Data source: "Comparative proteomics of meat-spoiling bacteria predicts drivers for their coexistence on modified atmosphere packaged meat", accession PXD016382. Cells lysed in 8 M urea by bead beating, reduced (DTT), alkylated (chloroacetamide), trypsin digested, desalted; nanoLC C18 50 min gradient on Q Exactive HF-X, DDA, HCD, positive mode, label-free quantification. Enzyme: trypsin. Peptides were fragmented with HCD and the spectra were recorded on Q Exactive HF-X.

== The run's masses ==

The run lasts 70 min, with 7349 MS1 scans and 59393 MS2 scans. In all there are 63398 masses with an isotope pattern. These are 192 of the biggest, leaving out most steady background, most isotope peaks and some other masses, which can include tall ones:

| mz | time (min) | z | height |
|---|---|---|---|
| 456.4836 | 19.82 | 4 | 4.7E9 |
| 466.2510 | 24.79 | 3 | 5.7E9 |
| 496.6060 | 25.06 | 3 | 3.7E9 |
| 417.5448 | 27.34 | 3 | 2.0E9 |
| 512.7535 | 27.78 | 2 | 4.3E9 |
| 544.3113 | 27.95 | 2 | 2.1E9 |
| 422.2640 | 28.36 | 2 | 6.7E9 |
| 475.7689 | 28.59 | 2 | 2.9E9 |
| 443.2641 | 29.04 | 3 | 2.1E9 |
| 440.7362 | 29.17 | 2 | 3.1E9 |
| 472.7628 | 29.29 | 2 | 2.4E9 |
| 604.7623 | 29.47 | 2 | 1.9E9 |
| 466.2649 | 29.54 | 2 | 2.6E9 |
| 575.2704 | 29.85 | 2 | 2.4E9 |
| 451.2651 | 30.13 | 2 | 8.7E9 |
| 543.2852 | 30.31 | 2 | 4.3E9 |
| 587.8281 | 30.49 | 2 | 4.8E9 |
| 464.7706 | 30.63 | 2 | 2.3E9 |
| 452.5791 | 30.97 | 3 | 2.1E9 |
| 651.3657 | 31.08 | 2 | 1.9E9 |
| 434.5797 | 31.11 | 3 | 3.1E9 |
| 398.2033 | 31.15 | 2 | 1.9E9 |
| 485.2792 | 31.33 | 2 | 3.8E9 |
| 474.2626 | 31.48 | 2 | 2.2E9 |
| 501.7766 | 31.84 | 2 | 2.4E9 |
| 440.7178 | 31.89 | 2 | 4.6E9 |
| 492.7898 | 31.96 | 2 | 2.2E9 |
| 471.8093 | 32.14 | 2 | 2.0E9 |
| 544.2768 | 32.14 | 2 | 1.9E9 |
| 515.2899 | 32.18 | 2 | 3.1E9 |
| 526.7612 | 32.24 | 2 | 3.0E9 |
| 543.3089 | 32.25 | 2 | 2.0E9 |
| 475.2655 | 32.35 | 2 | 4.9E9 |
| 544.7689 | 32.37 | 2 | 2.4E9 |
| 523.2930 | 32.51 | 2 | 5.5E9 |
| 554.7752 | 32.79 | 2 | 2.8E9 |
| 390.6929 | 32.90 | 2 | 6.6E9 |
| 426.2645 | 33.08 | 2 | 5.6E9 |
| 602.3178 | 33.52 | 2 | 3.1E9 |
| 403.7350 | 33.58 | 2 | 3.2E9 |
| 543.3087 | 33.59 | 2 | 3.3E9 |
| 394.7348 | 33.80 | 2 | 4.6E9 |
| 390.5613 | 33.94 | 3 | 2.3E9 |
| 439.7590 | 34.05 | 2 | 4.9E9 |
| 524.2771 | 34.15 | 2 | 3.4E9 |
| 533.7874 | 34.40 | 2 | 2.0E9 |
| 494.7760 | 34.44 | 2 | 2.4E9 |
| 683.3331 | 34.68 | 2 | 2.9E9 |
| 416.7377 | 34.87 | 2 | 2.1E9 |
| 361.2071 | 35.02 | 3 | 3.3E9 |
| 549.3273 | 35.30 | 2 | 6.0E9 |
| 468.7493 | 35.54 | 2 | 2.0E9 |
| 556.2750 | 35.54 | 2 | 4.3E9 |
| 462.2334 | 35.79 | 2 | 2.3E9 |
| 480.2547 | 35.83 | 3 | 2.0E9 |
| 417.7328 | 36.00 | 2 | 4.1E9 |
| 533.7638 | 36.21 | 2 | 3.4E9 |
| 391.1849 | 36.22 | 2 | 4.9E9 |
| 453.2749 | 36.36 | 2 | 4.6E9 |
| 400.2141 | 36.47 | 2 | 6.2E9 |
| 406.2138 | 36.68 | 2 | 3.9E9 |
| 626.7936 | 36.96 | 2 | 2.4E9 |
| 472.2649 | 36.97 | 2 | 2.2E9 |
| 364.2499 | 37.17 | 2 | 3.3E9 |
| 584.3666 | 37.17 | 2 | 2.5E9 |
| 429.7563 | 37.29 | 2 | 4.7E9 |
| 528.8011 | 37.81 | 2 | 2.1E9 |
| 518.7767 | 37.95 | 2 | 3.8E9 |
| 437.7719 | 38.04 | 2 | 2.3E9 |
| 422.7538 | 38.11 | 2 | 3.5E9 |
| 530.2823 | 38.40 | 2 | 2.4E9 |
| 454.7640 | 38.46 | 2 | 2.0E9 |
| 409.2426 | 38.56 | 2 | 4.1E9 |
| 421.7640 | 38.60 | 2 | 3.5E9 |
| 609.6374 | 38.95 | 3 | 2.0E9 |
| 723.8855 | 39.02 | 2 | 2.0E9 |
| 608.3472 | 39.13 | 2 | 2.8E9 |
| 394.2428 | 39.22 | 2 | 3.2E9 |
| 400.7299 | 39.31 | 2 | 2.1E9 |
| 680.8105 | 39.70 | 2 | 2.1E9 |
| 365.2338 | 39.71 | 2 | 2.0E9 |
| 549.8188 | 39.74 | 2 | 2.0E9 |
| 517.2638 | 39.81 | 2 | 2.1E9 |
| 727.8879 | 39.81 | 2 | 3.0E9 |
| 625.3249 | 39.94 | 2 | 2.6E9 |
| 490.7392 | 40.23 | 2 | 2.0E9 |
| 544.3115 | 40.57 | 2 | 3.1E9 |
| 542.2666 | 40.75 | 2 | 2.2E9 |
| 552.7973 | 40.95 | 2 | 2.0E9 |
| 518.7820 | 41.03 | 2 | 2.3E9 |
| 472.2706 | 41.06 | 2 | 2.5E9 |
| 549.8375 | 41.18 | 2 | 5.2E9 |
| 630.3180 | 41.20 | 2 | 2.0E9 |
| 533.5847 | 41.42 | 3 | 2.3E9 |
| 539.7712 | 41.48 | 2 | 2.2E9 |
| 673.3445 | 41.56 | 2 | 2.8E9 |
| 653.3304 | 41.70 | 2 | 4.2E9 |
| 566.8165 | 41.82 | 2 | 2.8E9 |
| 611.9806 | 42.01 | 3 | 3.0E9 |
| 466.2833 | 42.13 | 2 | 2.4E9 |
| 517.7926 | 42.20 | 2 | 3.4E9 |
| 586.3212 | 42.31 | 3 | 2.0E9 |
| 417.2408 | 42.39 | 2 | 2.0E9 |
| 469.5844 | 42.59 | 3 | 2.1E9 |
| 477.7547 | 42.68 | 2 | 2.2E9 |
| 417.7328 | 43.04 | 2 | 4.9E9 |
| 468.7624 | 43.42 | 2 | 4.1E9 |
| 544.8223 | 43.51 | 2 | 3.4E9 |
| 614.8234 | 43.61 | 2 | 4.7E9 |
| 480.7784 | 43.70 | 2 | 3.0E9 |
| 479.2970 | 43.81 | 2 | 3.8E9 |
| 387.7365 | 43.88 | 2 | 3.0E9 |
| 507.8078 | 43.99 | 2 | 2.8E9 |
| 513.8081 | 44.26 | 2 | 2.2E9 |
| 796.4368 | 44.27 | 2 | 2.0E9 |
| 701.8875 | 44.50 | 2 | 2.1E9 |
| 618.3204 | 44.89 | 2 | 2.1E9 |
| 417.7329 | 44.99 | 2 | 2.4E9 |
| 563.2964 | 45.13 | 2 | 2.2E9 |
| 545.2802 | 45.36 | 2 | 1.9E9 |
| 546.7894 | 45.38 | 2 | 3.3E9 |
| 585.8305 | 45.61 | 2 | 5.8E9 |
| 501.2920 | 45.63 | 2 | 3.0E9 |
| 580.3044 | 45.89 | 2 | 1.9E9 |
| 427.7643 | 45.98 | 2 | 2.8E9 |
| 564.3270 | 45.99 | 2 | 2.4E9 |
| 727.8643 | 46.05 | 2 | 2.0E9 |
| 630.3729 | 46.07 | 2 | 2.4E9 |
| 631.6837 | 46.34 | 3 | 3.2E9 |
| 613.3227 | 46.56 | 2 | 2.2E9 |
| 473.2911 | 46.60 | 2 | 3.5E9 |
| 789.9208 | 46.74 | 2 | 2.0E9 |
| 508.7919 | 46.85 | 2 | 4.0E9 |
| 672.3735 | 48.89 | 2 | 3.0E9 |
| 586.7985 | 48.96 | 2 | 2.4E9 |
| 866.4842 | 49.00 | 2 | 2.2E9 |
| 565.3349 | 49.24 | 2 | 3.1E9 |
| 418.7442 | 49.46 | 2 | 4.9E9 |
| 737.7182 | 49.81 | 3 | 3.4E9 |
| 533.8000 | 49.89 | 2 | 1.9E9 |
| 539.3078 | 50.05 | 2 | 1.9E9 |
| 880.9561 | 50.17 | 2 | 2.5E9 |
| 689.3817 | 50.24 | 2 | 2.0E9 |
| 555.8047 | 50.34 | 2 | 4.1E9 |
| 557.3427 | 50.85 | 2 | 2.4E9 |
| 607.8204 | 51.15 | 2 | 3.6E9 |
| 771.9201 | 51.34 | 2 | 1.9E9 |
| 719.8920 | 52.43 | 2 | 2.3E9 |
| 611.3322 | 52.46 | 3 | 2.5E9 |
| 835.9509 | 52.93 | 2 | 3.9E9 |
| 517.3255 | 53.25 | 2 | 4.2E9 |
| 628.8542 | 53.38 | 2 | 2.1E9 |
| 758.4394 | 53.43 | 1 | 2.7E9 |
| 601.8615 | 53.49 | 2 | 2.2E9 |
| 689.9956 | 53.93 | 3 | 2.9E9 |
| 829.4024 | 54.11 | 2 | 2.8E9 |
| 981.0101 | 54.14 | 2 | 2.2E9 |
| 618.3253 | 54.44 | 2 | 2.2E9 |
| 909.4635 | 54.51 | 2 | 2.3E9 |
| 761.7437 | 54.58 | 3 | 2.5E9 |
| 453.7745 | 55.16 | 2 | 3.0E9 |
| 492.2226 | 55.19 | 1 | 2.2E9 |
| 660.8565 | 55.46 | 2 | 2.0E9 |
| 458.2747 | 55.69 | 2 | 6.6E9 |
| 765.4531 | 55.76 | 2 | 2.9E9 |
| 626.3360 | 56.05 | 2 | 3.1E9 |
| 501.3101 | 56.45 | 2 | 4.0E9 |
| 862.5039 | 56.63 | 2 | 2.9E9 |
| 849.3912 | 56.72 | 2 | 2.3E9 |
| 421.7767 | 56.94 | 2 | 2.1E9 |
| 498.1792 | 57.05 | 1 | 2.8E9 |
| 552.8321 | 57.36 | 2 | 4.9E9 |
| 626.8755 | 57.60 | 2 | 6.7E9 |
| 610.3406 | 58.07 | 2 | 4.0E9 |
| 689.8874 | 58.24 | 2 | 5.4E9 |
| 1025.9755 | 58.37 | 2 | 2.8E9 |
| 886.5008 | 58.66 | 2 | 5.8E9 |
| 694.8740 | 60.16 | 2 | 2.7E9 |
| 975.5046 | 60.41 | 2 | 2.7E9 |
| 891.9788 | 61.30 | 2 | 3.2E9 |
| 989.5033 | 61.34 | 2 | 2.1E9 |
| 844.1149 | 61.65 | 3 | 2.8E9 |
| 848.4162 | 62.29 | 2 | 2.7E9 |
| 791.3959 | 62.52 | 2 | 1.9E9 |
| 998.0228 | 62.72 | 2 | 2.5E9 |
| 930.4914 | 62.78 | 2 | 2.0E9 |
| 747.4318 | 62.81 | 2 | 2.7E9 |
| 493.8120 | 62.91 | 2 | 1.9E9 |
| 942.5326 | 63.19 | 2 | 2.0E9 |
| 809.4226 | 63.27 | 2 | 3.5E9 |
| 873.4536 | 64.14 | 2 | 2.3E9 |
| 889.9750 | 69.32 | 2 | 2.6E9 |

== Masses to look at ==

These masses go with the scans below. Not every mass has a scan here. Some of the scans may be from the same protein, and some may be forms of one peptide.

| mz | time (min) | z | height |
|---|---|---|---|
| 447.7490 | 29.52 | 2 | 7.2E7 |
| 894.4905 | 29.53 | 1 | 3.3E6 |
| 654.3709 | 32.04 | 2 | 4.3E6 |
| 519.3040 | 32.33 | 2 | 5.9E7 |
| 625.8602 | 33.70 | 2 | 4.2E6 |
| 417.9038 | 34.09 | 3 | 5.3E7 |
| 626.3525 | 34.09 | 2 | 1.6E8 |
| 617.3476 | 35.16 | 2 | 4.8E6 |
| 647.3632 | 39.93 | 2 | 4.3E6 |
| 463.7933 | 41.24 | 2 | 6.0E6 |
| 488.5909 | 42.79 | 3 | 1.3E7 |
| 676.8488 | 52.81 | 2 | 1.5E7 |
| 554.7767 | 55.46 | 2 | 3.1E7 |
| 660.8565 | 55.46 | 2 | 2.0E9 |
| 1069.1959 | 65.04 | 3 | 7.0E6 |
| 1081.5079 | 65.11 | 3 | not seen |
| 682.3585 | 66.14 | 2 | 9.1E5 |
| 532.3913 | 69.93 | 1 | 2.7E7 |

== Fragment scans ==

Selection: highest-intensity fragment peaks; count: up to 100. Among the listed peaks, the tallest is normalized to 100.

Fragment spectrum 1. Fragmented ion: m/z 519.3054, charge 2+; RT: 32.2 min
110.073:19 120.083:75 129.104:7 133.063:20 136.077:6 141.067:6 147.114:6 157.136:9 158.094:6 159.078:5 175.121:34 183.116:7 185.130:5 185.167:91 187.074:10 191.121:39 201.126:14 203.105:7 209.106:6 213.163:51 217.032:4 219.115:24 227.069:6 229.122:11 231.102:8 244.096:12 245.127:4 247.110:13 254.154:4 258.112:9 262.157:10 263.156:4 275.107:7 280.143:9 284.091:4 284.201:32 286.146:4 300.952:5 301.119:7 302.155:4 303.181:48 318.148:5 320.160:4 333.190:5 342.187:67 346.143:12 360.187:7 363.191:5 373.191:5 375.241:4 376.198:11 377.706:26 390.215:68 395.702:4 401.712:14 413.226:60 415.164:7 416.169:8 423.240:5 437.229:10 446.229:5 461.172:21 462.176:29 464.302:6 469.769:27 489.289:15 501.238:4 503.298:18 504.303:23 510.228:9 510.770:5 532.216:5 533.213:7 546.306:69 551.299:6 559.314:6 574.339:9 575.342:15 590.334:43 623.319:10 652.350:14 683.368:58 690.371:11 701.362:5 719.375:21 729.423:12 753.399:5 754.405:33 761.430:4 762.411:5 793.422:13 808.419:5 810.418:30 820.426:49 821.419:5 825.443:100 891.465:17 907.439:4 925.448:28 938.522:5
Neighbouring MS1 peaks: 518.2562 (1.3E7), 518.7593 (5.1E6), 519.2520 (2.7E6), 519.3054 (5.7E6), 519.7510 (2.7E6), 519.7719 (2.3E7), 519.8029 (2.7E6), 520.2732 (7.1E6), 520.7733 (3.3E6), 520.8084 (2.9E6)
Explained peaks:
175.121,y1 +R
375.241,y3 +SL
489.289,y4 +N
546.306,y5 +G
683.368,y6 +H
342.187,y6++
754.405,y7 +A
377.706,y7++
825.443,y8 +A
413.226,y8++
938.522,y9 +I
469.769,y9++
213.163,b2 +VI
284.201,b3 +A
158.094,y1-NH3
808.419,y8-NH3
423.240,b9-H2O++
185.167,a2
280.143,int(AAH)
110.073,immonium H
Putative peptide: VIAAHGNSLR - near certain, 99%
Protein: 2,3-bisphosphoglycerate-dependent phosphoglycerate mutase (gpmA, A0A9Q3SWX6)

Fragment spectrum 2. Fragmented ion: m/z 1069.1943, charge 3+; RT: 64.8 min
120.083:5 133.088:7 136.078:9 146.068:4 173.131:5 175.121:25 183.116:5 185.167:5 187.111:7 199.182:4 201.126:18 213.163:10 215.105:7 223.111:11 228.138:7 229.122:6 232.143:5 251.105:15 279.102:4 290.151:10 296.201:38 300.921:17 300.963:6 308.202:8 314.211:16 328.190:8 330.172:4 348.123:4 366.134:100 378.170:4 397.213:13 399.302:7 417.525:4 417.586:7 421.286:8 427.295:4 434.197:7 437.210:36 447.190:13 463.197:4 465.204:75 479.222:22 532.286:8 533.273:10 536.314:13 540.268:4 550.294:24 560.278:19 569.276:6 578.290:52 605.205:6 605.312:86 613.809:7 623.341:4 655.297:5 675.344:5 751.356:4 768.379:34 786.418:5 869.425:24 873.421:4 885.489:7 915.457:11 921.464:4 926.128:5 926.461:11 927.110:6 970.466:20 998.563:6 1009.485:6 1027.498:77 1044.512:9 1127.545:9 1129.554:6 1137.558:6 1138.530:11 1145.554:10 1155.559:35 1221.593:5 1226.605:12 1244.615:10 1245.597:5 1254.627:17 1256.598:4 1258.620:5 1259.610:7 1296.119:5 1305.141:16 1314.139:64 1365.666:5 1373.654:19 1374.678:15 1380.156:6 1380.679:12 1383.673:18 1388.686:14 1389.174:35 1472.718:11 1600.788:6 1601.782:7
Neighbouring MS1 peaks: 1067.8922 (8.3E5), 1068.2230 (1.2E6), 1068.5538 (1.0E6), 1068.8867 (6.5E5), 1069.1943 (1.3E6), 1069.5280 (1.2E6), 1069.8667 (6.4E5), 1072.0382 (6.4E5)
Explained peaks:
175.121,y1 +R
290.151,y2 +D
605.312,y5 +PAF
768.379,y6 +Y
869.425,y7 +T
1027.498,y9 +GT
1155.559,y10 +Q
1254.627,y11 +V
1383.673,y12 +E
1314.139,y23++
251.105,b2 +SY
366.134,b3 +D
465.204,b4 +V
578.290,b5 +L
675.344,b6 +P
885.489,b8 +PL
998.563,b9 +L
751.356,y6-NH3
1009.485,y9-H2O
1138.530,y10-NH3
569.276,y10-H2O++
1365.666,y12-H2O
1305.141,y23-H2O++
348.123,b3-H2O
447.190,b4-H2O
560.278,b5-H2O
223.111,a2
437.210,a4
550.294,a5
173.131,int(TV-CO)
183.116,int(TV-H2O)
185.167,int(VL-CO)
187.111,int(DV-CO)
201.126,int(TV)
213.163,int(VL)
215.105,int(DV)
228.138,int(VQ)
229.122,int(LD)
279.102,int(YD)
308.202,int(LPP)
328.190,int(DVL)
330.172,int(ETV)
378.170,int(YDV)
421.286,int(LPPL)
479.222,int(LDSY)
536.314,int(PPLLD)
120.083,immonium F
136.078,immonium Y
Putative peptide: SYDVLPPLLDSYEETVEVQGTTYPAFDR as its M+1 isotope - near certain, 99%
Protein: 2,3-bisphosphoglycerate-dependent phosphoglycerate mutase (gpmA, A0A9Q3SWX6)

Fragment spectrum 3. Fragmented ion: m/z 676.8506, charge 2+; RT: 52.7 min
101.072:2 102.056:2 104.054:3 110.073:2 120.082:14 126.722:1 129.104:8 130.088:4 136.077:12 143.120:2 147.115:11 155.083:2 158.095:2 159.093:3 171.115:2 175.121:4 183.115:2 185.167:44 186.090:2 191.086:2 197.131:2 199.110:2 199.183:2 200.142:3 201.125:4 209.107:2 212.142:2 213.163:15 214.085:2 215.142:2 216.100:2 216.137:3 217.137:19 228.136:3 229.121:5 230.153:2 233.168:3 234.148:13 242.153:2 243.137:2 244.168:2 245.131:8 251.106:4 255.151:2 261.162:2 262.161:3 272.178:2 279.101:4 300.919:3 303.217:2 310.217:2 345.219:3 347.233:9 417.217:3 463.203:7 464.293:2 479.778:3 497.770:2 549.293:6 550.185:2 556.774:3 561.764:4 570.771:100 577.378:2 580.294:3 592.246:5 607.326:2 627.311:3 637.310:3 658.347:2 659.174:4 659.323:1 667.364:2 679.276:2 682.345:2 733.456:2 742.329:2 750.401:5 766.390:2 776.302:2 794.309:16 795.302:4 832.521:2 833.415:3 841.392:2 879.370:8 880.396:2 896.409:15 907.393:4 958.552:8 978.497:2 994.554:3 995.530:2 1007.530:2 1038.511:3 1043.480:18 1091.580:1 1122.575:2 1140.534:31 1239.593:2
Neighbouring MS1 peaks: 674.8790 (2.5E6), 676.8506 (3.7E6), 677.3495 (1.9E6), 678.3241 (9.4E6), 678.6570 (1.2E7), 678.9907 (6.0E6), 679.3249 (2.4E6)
Explained peaks:
147.115,y1 +K
234.148,y2 +S
347.233,y3 +I
549.293,y5 +SD
896.409,y7 +W(diox)E
1043.480,y8 +F
1140.534,y9 +P
570.771,y9++
627.311,y10++ +L
213.163,b2 +VL
310.217,b3 +P
129.104,y1-H2O
130.088,y1-NH3
216.137,y2-H2O
561.764,y9-H2O++
185.167,a2
183.115,int(IS-H2O)
201.125,int(IS)
217.137,int(PF-CO)
229.121,int(DI)
245.131,int(PF)
463.203,int(PFW(diox))
550.185,int(W(diox)ESD)
592.246,int(PFW(diox)E)
679.276,int(PFW(diox)ES)
794.309,int(PFW(diox)ESD)
102.056,immonium E
120.082,immonium F
159.093,immonium W
Putative peptide: VLPFW(diox)ESDISK - very likely, 90%
Protein: 2,3-bisphosphoglycerate-dependent phosphoglycerate mutase (gpmA, A0A9Q3SWX6)

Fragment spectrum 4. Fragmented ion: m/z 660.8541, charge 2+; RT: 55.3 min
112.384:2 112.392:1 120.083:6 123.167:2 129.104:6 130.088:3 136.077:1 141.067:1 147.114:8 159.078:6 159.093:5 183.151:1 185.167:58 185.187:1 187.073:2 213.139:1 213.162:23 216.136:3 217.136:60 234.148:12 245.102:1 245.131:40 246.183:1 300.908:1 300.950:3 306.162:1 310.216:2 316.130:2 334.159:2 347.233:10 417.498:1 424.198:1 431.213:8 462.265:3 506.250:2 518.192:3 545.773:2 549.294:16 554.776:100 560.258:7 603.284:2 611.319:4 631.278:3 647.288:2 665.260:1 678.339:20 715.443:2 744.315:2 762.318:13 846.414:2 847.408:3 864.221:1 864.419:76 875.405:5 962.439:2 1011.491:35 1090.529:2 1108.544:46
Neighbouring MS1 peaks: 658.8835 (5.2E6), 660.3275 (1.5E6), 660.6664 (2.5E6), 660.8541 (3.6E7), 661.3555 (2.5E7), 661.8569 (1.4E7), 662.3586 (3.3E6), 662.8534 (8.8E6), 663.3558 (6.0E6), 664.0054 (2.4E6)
Against scan 3, this peptide measures about 31.99 Da lighter. The peaks in common include scan 3's b2, b3, y1, y2, y3 and y5. Shifted by that mass, divided by the ion's charge: scan 3's y7 to 864.419, y8 to 1011.491, y9 to 1108.544, y9++ to 554.776, y10++ to 611.319.
Explained peaks:
147.114,y1 +K
234.148,y2 +S
347.233,y3 +I
462.265,y4 +D
549.294,y5 +S
678.339,y6 +E
864.419,y7 +W
1011.491,y8 +F
506.250,y8++
1108.544,y9 +P
554.776,y9++
611.319,y10++ +L
213.162,b2 +VL
310.216,b3 +P
129.104,y1-H2O
130.088,y1-NH3
216.136,y2-H2O
846.414,y7-H2O
424.198,y7-NH3++
1090.529,y9-H2O
545.773,y9-H2O++
185.167,a2
217.136,int(PF-CO)
245.131,int(PF)
306.162,int(FW-CO)
316.130,int(WE)
334.159,int(FW)
431.213,int(PFW)
518.192,int(WESD)
560.258,int(PFWE)
647.288,int(PFWES)
762.318,int(PFWESD)
120.083,immonium F
159.093,immonium W
Putative peptide: VLPFWESDISK - near certain, 99%
Protein: 2,3-bisphosphoglycerate-dependent phosphoglycerate mutase (gpmA, A0A9Q3SWX6)

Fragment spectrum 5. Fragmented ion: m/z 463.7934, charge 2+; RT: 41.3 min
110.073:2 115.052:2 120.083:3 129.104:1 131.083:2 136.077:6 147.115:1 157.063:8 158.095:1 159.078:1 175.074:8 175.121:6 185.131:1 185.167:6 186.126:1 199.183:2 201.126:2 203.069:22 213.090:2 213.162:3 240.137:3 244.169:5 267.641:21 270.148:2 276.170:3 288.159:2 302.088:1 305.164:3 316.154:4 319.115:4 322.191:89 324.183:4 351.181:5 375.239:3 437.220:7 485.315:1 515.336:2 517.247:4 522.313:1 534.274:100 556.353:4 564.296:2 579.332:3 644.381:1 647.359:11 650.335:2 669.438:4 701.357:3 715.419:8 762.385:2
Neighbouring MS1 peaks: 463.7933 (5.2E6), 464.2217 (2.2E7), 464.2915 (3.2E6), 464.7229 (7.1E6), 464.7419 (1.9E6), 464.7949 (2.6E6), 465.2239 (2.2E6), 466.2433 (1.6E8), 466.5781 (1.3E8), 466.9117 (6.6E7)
Explained peaks: none
Putative peptide: none found

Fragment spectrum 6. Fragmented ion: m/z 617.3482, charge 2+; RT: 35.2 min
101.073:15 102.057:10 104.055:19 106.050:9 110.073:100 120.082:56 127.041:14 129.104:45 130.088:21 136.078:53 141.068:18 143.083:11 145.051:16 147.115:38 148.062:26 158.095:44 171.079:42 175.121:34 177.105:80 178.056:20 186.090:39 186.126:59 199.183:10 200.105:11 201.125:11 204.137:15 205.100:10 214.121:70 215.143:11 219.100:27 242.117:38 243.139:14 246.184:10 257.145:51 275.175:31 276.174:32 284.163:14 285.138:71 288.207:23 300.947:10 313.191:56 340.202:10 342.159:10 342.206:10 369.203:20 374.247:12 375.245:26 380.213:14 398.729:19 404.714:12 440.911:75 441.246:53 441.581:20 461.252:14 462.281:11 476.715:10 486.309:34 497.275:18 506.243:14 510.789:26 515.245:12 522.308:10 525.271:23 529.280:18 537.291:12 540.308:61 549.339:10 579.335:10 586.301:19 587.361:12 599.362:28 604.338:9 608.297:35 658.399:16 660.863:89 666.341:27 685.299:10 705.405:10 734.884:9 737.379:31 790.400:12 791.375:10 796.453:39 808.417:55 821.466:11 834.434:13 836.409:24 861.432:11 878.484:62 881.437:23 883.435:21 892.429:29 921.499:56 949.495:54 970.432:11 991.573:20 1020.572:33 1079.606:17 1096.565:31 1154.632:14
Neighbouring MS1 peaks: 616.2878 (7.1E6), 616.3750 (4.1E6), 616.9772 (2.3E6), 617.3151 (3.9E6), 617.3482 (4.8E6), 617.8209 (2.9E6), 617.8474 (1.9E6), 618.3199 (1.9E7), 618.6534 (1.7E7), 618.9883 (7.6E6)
Explained peaks:
175.121,y1 +R
288.207,y2 +L
529.280,y5 +GN(-nh3)S
666.341,y6 +H
737.379,y7 +A
808.417,y8 +A
404.714,y8++
921.499,y9 +I
461.252,y9++
1020.572,y10 +V
510.789,y10++
214.121,b2 +NV
313.191,b3 +V
158.095,y1-NH3
790.400,y8-H2O
186.126,a2
110.073,immonium H
Putative peptide: NVVIAAHGN(-nh3)SLR - likely, 70%
Protein: 2,3-bisphosphoglycerate-dependent phosphoglycerate mutase (gpmA, A0A9Q3SWX6), if the peptide is right

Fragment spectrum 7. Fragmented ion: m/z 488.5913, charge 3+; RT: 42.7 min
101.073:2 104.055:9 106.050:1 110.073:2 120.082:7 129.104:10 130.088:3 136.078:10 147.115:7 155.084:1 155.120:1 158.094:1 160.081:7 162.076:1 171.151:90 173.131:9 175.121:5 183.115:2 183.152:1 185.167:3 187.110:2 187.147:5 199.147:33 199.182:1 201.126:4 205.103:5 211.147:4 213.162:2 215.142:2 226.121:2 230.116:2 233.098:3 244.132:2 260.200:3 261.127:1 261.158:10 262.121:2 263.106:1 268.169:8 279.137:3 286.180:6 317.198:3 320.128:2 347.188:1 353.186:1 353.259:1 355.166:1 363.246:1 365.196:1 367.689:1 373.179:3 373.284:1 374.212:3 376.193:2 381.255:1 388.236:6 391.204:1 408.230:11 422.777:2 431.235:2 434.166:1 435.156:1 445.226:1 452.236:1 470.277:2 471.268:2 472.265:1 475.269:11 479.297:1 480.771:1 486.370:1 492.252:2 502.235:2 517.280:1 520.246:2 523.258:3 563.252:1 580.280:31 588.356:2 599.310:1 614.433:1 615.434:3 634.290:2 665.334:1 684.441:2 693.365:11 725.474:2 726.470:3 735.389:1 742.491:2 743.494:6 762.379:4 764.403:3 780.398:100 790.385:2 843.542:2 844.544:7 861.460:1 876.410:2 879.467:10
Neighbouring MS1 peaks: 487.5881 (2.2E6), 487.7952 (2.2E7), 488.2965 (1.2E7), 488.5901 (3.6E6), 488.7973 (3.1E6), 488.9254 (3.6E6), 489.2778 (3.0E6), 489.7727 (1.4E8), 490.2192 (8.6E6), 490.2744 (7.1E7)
Explained peaks: none
Putative peptide: unidentified

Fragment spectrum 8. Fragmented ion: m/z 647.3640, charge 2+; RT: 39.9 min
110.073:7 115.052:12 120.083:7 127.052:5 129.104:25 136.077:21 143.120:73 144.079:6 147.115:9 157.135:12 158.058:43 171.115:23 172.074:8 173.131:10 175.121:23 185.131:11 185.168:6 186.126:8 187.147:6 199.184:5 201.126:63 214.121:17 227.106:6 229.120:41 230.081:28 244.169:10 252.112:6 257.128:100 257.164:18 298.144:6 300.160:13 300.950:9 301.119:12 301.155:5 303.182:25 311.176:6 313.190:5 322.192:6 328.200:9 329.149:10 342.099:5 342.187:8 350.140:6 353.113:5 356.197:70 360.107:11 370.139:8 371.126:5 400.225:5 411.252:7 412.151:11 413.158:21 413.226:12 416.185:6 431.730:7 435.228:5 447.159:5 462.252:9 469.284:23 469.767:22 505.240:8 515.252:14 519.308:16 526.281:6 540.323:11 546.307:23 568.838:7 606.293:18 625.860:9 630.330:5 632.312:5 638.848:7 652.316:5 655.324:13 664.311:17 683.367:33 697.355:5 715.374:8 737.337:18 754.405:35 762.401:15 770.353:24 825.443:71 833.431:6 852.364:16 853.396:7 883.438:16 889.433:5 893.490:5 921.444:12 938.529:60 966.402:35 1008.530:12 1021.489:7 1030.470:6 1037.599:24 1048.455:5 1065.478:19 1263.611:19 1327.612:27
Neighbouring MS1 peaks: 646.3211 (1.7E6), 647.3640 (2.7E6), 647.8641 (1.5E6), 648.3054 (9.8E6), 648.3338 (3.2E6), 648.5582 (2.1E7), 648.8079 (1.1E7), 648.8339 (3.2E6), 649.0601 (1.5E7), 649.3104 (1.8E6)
Compared with scan 1, the neutral mass is about 256.12 Da heavier. Recurring here: scan 1's y5, y6, y6++, y7, y8, y8++, y9 and y9++. Moved by the same mass: scan 1's b2 to 469.284 (b4 here), b3 to 540.323 (b5 here).
Explained peaks:
175.121,y1 +R
546.307,y5
683.367,y6 +H
342.187,y6++
754.405,y7 +A
825.443,y8 +A
413.226,y8++
938.529,y9 +I
469.767,y9++
1037.599,y10 +V
519.308,y10++
568.838,y11++ +V
158.058,b1 +(carb)-N
257.128,b2 +V
356.197,b3 +V
469.284,b4 +I
540.323,b5 +A
328.200,a3
638.848,p-NH3++
110.073,immonium H
Putative peptide: (carb)-NVVIAAHGNSLR - very likely, 90%
Protein: 2,3-bisphosphoglycerate-dependent phosphoglycerate mutase (gpmA, A0A9Q3SWX6)

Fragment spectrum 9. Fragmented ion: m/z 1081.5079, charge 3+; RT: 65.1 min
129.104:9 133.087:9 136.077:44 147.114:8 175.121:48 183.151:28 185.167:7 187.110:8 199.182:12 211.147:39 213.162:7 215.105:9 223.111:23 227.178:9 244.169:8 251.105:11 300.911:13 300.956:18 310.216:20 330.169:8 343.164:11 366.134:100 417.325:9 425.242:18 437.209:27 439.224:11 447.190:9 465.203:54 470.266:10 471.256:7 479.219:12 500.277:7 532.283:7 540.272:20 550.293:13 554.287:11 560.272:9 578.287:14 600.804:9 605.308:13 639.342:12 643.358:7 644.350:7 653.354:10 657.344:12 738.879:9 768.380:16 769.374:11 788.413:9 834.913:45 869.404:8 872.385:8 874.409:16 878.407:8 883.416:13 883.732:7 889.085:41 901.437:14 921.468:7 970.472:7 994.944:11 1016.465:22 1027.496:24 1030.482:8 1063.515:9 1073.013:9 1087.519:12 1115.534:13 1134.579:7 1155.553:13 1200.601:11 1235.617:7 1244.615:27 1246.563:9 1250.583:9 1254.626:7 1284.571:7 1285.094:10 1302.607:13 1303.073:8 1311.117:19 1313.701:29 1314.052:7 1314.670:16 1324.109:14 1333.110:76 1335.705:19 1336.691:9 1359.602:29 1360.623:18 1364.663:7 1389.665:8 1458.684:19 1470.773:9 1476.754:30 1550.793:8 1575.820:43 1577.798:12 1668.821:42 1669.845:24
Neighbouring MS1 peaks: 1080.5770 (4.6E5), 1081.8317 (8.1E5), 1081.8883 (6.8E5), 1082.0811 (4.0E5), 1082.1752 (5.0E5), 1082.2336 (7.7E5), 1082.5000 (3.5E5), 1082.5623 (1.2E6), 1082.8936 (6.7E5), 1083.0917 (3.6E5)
Explained peaks:
175.121,y1 +R
605.308,y5
768.380,y6 +Y
970.472,y8 +TT
1027.496,y9 +G
1155.553,y10 +Q
1254.626,y11 +V
1284.571,y22++
1333.110,y23++ +P
1389.665,y24++ +L
251.105,b2 +SY
366.134,b3 +D
465.203,b4 +V
578.287,b5 +L
1324.109,y23-H2O++
447.190,b4-H2O
560.272,b5-H2O
223.111,a2
437.209,a4
550.293,a5
310.216,int(VLP)
330.169,int(ETV)
425.242,int(DVLP)
479.219,int(LDSY)
136.077,immonium Y
Putative peptide: SYDVLPPLLDSYEETVEVQGTTYPAFDR with a calcium ion in place of two protons (+37.947 Da) (unlocalised) - very likely, 90%
Protein: 2,3-bisphosphoglycerate-dependent phosphoglycerate mutase (gpmA, A0A9Q3SWX6)

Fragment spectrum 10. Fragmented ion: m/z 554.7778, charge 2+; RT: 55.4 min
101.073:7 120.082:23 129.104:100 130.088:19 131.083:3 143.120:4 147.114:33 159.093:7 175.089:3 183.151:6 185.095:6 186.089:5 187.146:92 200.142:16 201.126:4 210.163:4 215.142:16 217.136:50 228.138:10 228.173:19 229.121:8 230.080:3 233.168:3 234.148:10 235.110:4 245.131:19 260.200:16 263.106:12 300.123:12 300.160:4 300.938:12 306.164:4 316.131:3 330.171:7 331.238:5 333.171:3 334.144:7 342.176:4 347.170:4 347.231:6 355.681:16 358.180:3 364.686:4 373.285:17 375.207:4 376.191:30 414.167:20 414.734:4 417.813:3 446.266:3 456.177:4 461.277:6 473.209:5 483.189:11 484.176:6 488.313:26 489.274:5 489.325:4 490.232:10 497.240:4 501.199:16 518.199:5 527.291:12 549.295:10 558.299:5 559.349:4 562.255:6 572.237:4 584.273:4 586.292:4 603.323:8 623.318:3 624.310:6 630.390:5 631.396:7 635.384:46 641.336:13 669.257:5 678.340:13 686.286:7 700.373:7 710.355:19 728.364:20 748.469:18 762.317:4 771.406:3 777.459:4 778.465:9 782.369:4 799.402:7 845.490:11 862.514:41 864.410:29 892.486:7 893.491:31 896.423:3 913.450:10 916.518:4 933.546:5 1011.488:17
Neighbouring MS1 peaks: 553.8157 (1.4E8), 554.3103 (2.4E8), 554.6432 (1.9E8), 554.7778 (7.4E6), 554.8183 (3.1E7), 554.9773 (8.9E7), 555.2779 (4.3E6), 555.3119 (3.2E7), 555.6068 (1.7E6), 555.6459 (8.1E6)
Compared with scan 4, the neutral mass is about 212.15 Da lighter. The two peak together, so the shorter may have broken off the longer in the ion source. The peaks in common include scan 4's y1, y2, y3, y5, y6, y7 and y8.
Explained peaks:
147.114,y1 +K
234.148,y2 +S
347.231,y3 +I
549.295,y5 +SD
678.340,y6 +E
864.410,y7 +W
1011.488,y8 +F
245.131,b2 +PF
762.317,b6
129.104,y1-H2O
130.088,y1-NH3
497.240,y8-H2O++
217.136,a2
120.082,immonium F
159.093,immonium W
Putative peptide: PFWESDISK - near certain, 99%
Protein: 2,3-bisphosphoglycerate-dependent phosphoglycerate mutase (gpmA, A0A9Q3SWX6)

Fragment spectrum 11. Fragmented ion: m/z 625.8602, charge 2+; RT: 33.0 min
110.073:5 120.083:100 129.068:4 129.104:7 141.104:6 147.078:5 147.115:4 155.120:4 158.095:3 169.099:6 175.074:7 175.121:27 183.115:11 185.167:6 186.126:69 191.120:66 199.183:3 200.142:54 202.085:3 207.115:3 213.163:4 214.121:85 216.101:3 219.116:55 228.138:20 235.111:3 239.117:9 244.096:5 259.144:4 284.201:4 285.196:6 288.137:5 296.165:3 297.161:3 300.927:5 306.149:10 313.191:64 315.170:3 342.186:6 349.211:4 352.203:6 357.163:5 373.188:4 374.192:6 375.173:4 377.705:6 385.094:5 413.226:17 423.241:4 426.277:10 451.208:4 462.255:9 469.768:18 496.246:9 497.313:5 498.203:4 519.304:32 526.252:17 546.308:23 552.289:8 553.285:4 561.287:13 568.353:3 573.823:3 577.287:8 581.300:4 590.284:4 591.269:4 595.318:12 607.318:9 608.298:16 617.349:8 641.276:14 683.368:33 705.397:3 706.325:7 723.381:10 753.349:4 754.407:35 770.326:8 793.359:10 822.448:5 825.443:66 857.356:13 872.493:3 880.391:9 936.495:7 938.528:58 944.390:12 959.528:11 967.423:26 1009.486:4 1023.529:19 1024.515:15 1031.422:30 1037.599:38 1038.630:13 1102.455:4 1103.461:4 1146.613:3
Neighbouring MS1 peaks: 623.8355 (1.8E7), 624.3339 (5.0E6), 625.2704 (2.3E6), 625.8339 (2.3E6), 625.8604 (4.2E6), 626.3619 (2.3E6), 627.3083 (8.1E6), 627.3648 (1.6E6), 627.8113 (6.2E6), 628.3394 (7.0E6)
Compared with scan 8, this peptide measures about 43.01 Da lighter. Recurring here: scan 8's y6++, y7, y8, y8++, y9, y9++, y10 and y10++. Moved by the same mass: that scan's b2 to 214.121, b3 to 313.191, b4 to 426.277, b5 to 497.313.
Explained peaks:
175.121,y1 +R
546.308,y5
683.368,y6 +H
342.186,y6++
754.407,y7 +A
377.705,y7++
825.443,y8 +A
413.226,y8++
938.528,y9 +I
469.768,y9++
1037.599,y10 +V
519.304,y10++
214.121,b2 +NV
313.191,b3 +V
426.277,b4 +I
497.313,b5 +A
568.353,b6 +A
158.095,y1-NH3
296.165,b3-NH3
186.126,a2
285.196,a3
617.349,p-NH3++
185.167,int(VI-CO)
202.085,int(NS)
213.163,int(VI)
284.201,int(VIA)
297.161,int(NSL-H2O)
315.170,int(NSL)
110.073,immonium H
Putative peptide: NVVIAAHGNSLR - near certain, 99%
Protein: 2,3-bisphosphoglycerate-dependent phosphoglycerate mutase (gpmA, A0A9Q3SWX6)

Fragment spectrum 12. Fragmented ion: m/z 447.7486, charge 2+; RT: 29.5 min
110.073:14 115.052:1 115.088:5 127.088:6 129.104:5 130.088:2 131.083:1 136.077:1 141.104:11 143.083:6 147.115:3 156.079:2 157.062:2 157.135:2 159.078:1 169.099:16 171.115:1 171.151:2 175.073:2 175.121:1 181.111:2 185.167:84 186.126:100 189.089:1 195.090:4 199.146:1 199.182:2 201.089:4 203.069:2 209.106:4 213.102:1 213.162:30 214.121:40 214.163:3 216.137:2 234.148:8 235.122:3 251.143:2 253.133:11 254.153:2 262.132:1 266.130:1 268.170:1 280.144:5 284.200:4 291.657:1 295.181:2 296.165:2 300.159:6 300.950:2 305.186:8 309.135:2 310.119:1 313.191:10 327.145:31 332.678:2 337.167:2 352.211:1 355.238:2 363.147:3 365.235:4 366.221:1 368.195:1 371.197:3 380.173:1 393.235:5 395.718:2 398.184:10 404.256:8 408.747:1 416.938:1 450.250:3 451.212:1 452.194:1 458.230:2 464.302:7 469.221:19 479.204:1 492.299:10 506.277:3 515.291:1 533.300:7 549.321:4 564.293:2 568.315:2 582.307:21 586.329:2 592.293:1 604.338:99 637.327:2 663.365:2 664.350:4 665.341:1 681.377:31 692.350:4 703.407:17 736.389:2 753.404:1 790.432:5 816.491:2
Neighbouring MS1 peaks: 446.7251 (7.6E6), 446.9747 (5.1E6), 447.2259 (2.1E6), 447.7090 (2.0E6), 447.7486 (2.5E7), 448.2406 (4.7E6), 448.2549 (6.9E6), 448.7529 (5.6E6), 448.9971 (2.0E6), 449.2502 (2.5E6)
Relative to scan 11, this peptide measures about 356.22 Da lighter. The peaks in common include that scan's b2 and b3. Shifted by that mass, divided by the ion's charge: that scan's y6 to 327.145 (y3 here), y7 to 398.184 (y4 here), y8 to 469.221 (y5 here), y9 to 582.307 (y6 here), y9++ to 291.657 (y6++ here).
Explained peaks:
327.145,y3 +HGN
398.184,y4 +A
469.221,y5 +A
582.307,y6 +I
291.657,y6++
681.377,y7 +V
214.121,b2 +NV
313.191,b3 +V
115.052,y1-H2O
309.135,y3-H2O
310.119,y3-NH3
380.173,y4-H2O
452.194,y5-NH3
664.350,y7-NH3
332.678,y7-NH3++
295.181,b3-H2O
296.165,b3-NH3
186.126,a2
266.130,int(AHG)
280.144,int(AAH)
284.200,int(VIA)
337.167,int(AAHG)
355.238,int(VIAA)
110.073,immonium H
Putative peptide: NVVIAAHGN - near certain, 99%
Protein: 2,3-bisphosphoglycerate-dependent phosphoglycerate mutase (gpmA, A0A9Q3SWX6)

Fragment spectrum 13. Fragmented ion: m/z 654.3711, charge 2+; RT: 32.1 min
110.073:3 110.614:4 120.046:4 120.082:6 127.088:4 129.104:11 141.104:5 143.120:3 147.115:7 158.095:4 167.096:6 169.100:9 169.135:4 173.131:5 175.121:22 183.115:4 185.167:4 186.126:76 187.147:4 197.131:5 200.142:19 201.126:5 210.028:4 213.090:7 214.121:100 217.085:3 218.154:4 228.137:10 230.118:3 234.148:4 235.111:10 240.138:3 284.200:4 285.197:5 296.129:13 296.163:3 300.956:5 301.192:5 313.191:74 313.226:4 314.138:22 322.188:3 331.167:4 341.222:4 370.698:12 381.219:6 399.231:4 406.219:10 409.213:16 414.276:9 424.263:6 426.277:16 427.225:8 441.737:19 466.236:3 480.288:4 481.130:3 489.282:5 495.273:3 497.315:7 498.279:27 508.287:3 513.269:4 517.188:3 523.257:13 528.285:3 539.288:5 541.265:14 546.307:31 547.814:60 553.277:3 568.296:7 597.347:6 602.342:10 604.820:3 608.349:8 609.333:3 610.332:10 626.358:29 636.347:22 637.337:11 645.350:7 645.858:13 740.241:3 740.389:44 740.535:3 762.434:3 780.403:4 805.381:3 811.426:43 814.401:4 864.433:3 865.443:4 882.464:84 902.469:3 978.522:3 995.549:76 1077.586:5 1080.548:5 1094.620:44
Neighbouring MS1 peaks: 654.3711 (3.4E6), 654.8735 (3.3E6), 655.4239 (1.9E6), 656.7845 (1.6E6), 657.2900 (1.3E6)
Relative to scan 11, the neutral mass is about 57.02 Da heavier. The peaks in common include that scan's b2, b3, b4, b5, y1 and y5. Moved by the same mass, divided by the ion's charge: that scan's y6 to 740.389, y6++ to 370.698, y7 to 811.426, y7++ to 406.219, y8 to 882.464.
Explained peaks:
175.121,y1 +R
489.282,y4 +NSL
546.307,y5 +G
740.389,y6 +H(cam)
370.698,y6++
811.426,y7 +A
406.219,y7++
882.464,y8 +A
441.737,y8++
995.549,y9 +I
498.279,y9++
1094.620,y10 +V
547.814,y10++
597.347,y11++ +V
214.121,b2 +NV
313.191,b3 +V
426.277,b4 +I
497.315,b5 +A
762.434,b7 +AH(cam)
158.095,y1-NH3
865.443,y8-NH3
978.522,y9-NH3
1077.586,y10-NH3
296.163,b3-NH3
480.288,b5-NH3
186.126,a2
285.197,a3
645.858,p-NH3++
173.131,int(SL-CO)
183.115,int(SL-H2O)
201.126,int(SL)
284.200,int(VIA)
110.073,immonium H
Putative peptide: NVVIAAH(cam)GNSLR - very likely, 90%
Protein: 2,3-bisphosphoglycerate-dependent phosphoglycerate mutase (gpmA, A0A9Q3SWX6)

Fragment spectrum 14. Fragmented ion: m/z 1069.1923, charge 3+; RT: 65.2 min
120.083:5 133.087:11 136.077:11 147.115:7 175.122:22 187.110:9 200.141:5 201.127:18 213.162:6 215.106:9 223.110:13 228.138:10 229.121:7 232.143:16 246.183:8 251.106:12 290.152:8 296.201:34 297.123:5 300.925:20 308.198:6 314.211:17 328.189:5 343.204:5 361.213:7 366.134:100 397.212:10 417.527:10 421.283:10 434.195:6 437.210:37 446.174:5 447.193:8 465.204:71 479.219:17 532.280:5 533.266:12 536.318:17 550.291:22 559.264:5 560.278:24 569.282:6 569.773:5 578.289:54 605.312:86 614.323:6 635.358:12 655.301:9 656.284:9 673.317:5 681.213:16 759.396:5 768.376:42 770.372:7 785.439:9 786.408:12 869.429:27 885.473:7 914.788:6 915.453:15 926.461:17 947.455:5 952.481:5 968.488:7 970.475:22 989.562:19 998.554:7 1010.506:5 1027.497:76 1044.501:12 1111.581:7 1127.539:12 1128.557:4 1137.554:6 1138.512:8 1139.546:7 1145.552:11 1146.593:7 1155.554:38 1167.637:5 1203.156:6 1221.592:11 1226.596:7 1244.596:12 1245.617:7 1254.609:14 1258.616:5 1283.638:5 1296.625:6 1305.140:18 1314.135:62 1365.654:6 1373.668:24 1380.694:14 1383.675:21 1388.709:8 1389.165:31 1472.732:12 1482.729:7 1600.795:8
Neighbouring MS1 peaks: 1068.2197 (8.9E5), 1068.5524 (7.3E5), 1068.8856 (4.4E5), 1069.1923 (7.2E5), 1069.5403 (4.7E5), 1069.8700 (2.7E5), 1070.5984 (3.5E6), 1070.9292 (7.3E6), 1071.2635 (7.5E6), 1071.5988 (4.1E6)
Explained peaks:
175.122,y1 +R
290.152,y2 +D
605.312,y5 +PAF
768.376,y6 +Y
869.429,y7 +T
970.475,y8 +T
1027.497,y9 +G
1155.554,y10 +Q
1254.609,y11 +V
1383.675,y12 +E
1482.729,y13 +V
1314.135,y23++
251.106,b2 +SY
366.134,b3 +D
465.204,b4 +V
578.289,b5 +L
885.473,b8 +PPL
998.554,b9 +L
1137.554,y10-H2O
1138.512,y10-NH3
569.282,y10-H2O++
569.773,y10-NH3++
1365.654,y12-H2O
1305.140,y23-H2O++
447.193,b4-H2O
560.278,b5-H2O
223.110,a2
437.210,a4
550.291,a5
187.110,int(DV-CO)
200.141,int(VQ-CO)
201.127,int(TV)
213.162,int(VL)
215.106,int(DV)
228.138,int(VQ)
229.121,int(LD)
308.198,int(LPP)
328.189,int(DVL)
421.283,int(LPPL)
479.219,int(LDSY)
536.318,int(PPLLD)
120.083,immonium F
136.077,immonium Y
Putative peptide: SYDVLPPLLDSYEETVEVQGTTYPAFDR as its M+1 isotope - near certain, 99%
Protein: 2,3-bisphosphoglycerate-dependent phosphoglycerate mutase (gpmA, A0A9Q3SWX6)

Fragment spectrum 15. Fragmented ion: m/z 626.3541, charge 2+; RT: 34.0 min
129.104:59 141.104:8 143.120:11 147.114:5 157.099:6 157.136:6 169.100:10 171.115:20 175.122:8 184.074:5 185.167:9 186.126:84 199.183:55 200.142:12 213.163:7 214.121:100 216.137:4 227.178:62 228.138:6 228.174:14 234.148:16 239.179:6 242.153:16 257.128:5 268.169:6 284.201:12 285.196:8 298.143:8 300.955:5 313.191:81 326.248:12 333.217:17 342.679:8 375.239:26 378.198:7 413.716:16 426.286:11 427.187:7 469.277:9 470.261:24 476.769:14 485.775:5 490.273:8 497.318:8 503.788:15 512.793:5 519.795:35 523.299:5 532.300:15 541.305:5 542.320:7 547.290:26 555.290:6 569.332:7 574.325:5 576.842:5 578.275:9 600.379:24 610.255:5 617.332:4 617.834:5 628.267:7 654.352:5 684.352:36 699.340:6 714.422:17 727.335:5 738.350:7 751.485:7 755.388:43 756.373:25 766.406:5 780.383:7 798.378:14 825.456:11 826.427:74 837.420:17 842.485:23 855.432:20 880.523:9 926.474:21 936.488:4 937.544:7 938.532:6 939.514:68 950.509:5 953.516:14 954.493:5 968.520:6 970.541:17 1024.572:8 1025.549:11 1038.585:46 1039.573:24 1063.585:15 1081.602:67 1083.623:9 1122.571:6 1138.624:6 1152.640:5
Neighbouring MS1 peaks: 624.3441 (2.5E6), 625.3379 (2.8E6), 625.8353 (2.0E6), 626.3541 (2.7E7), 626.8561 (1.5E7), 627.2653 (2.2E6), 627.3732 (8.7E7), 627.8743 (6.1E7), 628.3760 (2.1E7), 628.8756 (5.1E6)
Relative to scan 11, this peptide measures about 0.99 Da heavier. Recurring here: that scan's b2, b3, b5 and y1. Moved by the same mass, divided by the ion's charge: that scan's y5 to 547.290, y6 to 684.352, y6++ to 342.679, y7 to 755.388, y7++ to 378.198.
Explained peaks:
175.122,y1 +R
375.239,y3 +SL
490.273,y4 +N(deam)
547.290,y5 +G
684.352,y6 +H
342.679,y6++
755.388,y7 +A
378.198,y7++
826.427,y8 +A
413.716,y8++
939.514,y9 +I
470.261,y9++
1038.585,y10 +V
519.795,y10++
569.332,y11++ +V
214.121,b2 +NV
313.191,b3 +V
497.318,b5 +IA
186.126,a2
285.196,a3
617.834,p-NH3++
185.167,int(VI-CO)
213.163,int(VI)
284.201,int(VIA)
Putative peptide: NVVIAAHGN(deam)SLR - near certain, 98%
Protein: 2,3-bisphosphoglycerate-dependent phosphoglycerate mutase (gpmA, A0A9Q3SWX6)

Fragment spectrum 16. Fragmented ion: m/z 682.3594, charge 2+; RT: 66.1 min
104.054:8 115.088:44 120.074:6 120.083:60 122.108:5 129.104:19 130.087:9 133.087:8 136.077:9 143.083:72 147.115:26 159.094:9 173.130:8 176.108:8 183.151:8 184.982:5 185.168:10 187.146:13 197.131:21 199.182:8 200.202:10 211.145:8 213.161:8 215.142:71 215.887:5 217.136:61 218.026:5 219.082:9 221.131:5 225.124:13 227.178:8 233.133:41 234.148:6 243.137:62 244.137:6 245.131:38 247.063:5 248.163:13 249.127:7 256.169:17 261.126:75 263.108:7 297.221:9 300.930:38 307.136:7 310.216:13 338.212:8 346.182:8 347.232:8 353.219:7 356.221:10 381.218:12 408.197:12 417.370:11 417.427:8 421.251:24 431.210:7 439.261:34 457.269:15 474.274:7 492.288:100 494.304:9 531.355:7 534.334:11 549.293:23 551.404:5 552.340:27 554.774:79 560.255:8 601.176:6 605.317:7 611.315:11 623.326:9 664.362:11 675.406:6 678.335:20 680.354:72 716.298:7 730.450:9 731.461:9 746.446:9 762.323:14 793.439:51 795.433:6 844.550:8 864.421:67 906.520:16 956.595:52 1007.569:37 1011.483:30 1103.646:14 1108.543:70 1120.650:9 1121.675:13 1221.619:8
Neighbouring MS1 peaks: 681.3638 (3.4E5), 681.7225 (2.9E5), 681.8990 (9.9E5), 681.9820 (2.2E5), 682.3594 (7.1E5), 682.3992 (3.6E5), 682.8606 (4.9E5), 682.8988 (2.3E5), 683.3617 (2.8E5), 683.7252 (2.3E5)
Compared with scan 4, the neutral mass is about 43.01 Da heavier. Recurring here: scan 4's y3, y5, y6, y7, y8, y9, y9++ and y10++. Shifted by that mass: that scan's b2 to 256.169, b3 to 353.219.
Explained peaks:
147.115,y1 +K
234.148,y2 +S
347.232,y3 +I
549.293,y5 +SD
678.335,y6 +E
864.421,y7 +W
1011.483,y8 +F
1108.543,y9 +P
554.774,y9++
1221.619,y10 +L
611.315,y10++
143.083,b1 +(carb)-V
256.169,b2 +L
353.219,b3 +P
129.104,y1-H2O
130.087,y1-NH3
115.088,a1
431.210,int(PFW)
560.255,int(PFWE)
120.083,immonium F
159.094,immonium W
Putative peptide: (carb)-VLPFWESDISK - very likely, 90%
Protein: 2,3-bisphosphoglycerate-dependent phosphoglycerate mutase (gpmA, A0A9Q3SWX6)

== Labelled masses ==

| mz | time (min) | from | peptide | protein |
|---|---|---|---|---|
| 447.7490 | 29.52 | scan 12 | NVVIAAHGN | gpmA |
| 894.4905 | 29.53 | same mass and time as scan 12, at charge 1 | NVVIAAHGN | gpmA |
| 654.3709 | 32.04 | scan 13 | NVVIAAH(cam)GNSLR | gpmA |
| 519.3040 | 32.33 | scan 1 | VIAAHGNSLR | gpmA |
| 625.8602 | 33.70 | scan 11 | NVVIAAHGNSLR | gpmA |
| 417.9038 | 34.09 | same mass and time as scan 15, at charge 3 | NVVIAAHGN(deam)SLR | gpmA |
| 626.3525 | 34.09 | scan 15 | NVVIAAHGN(deam)SLR | gpmA |
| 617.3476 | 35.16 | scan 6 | NVVIAAHGN(-nh3)SLR (uncertain) | gpmA, if the peptide is right |
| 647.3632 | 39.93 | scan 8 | (carb)-NVVIAAHGNSLR | gpmA |
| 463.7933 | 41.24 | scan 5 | not assigned | - |
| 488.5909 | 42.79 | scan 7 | not assigned | - |
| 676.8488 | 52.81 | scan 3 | VLPFW(diox)ESDISK | gpmA |
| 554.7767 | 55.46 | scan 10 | PFWESDISK | gpmA |
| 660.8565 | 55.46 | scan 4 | VLPFWESDISK | gpmA |
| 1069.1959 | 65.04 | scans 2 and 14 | SYDVLPPLLDSYEETVEVQGTTYPAFDR as its M+1 isotope | gpmA |
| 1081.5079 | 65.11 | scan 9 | SYDVLPPLLDSYEETVEVQGTTYPAFDR with a calcium ion in place of two protons (+37.947 Da) (unlocalised) | gpmA |
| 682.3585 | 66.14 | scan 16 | (carb)-VLPFWESDISK | gpmA |
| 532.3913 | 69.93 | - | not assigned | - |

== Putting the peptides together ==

- Scans 1, 2, 3, 4, 8, 9, 10, 11, 12, 13, 14, 15 and 16: 6 peptides of 2,3-bisphosphoglycerate-dependent phosphoglycerate mutase (gpmA, A0A9Q3SWX6). These scans cover residues 116-143, 166-176 and 183-194 of its 237 residues. Scan 6 may belong here too.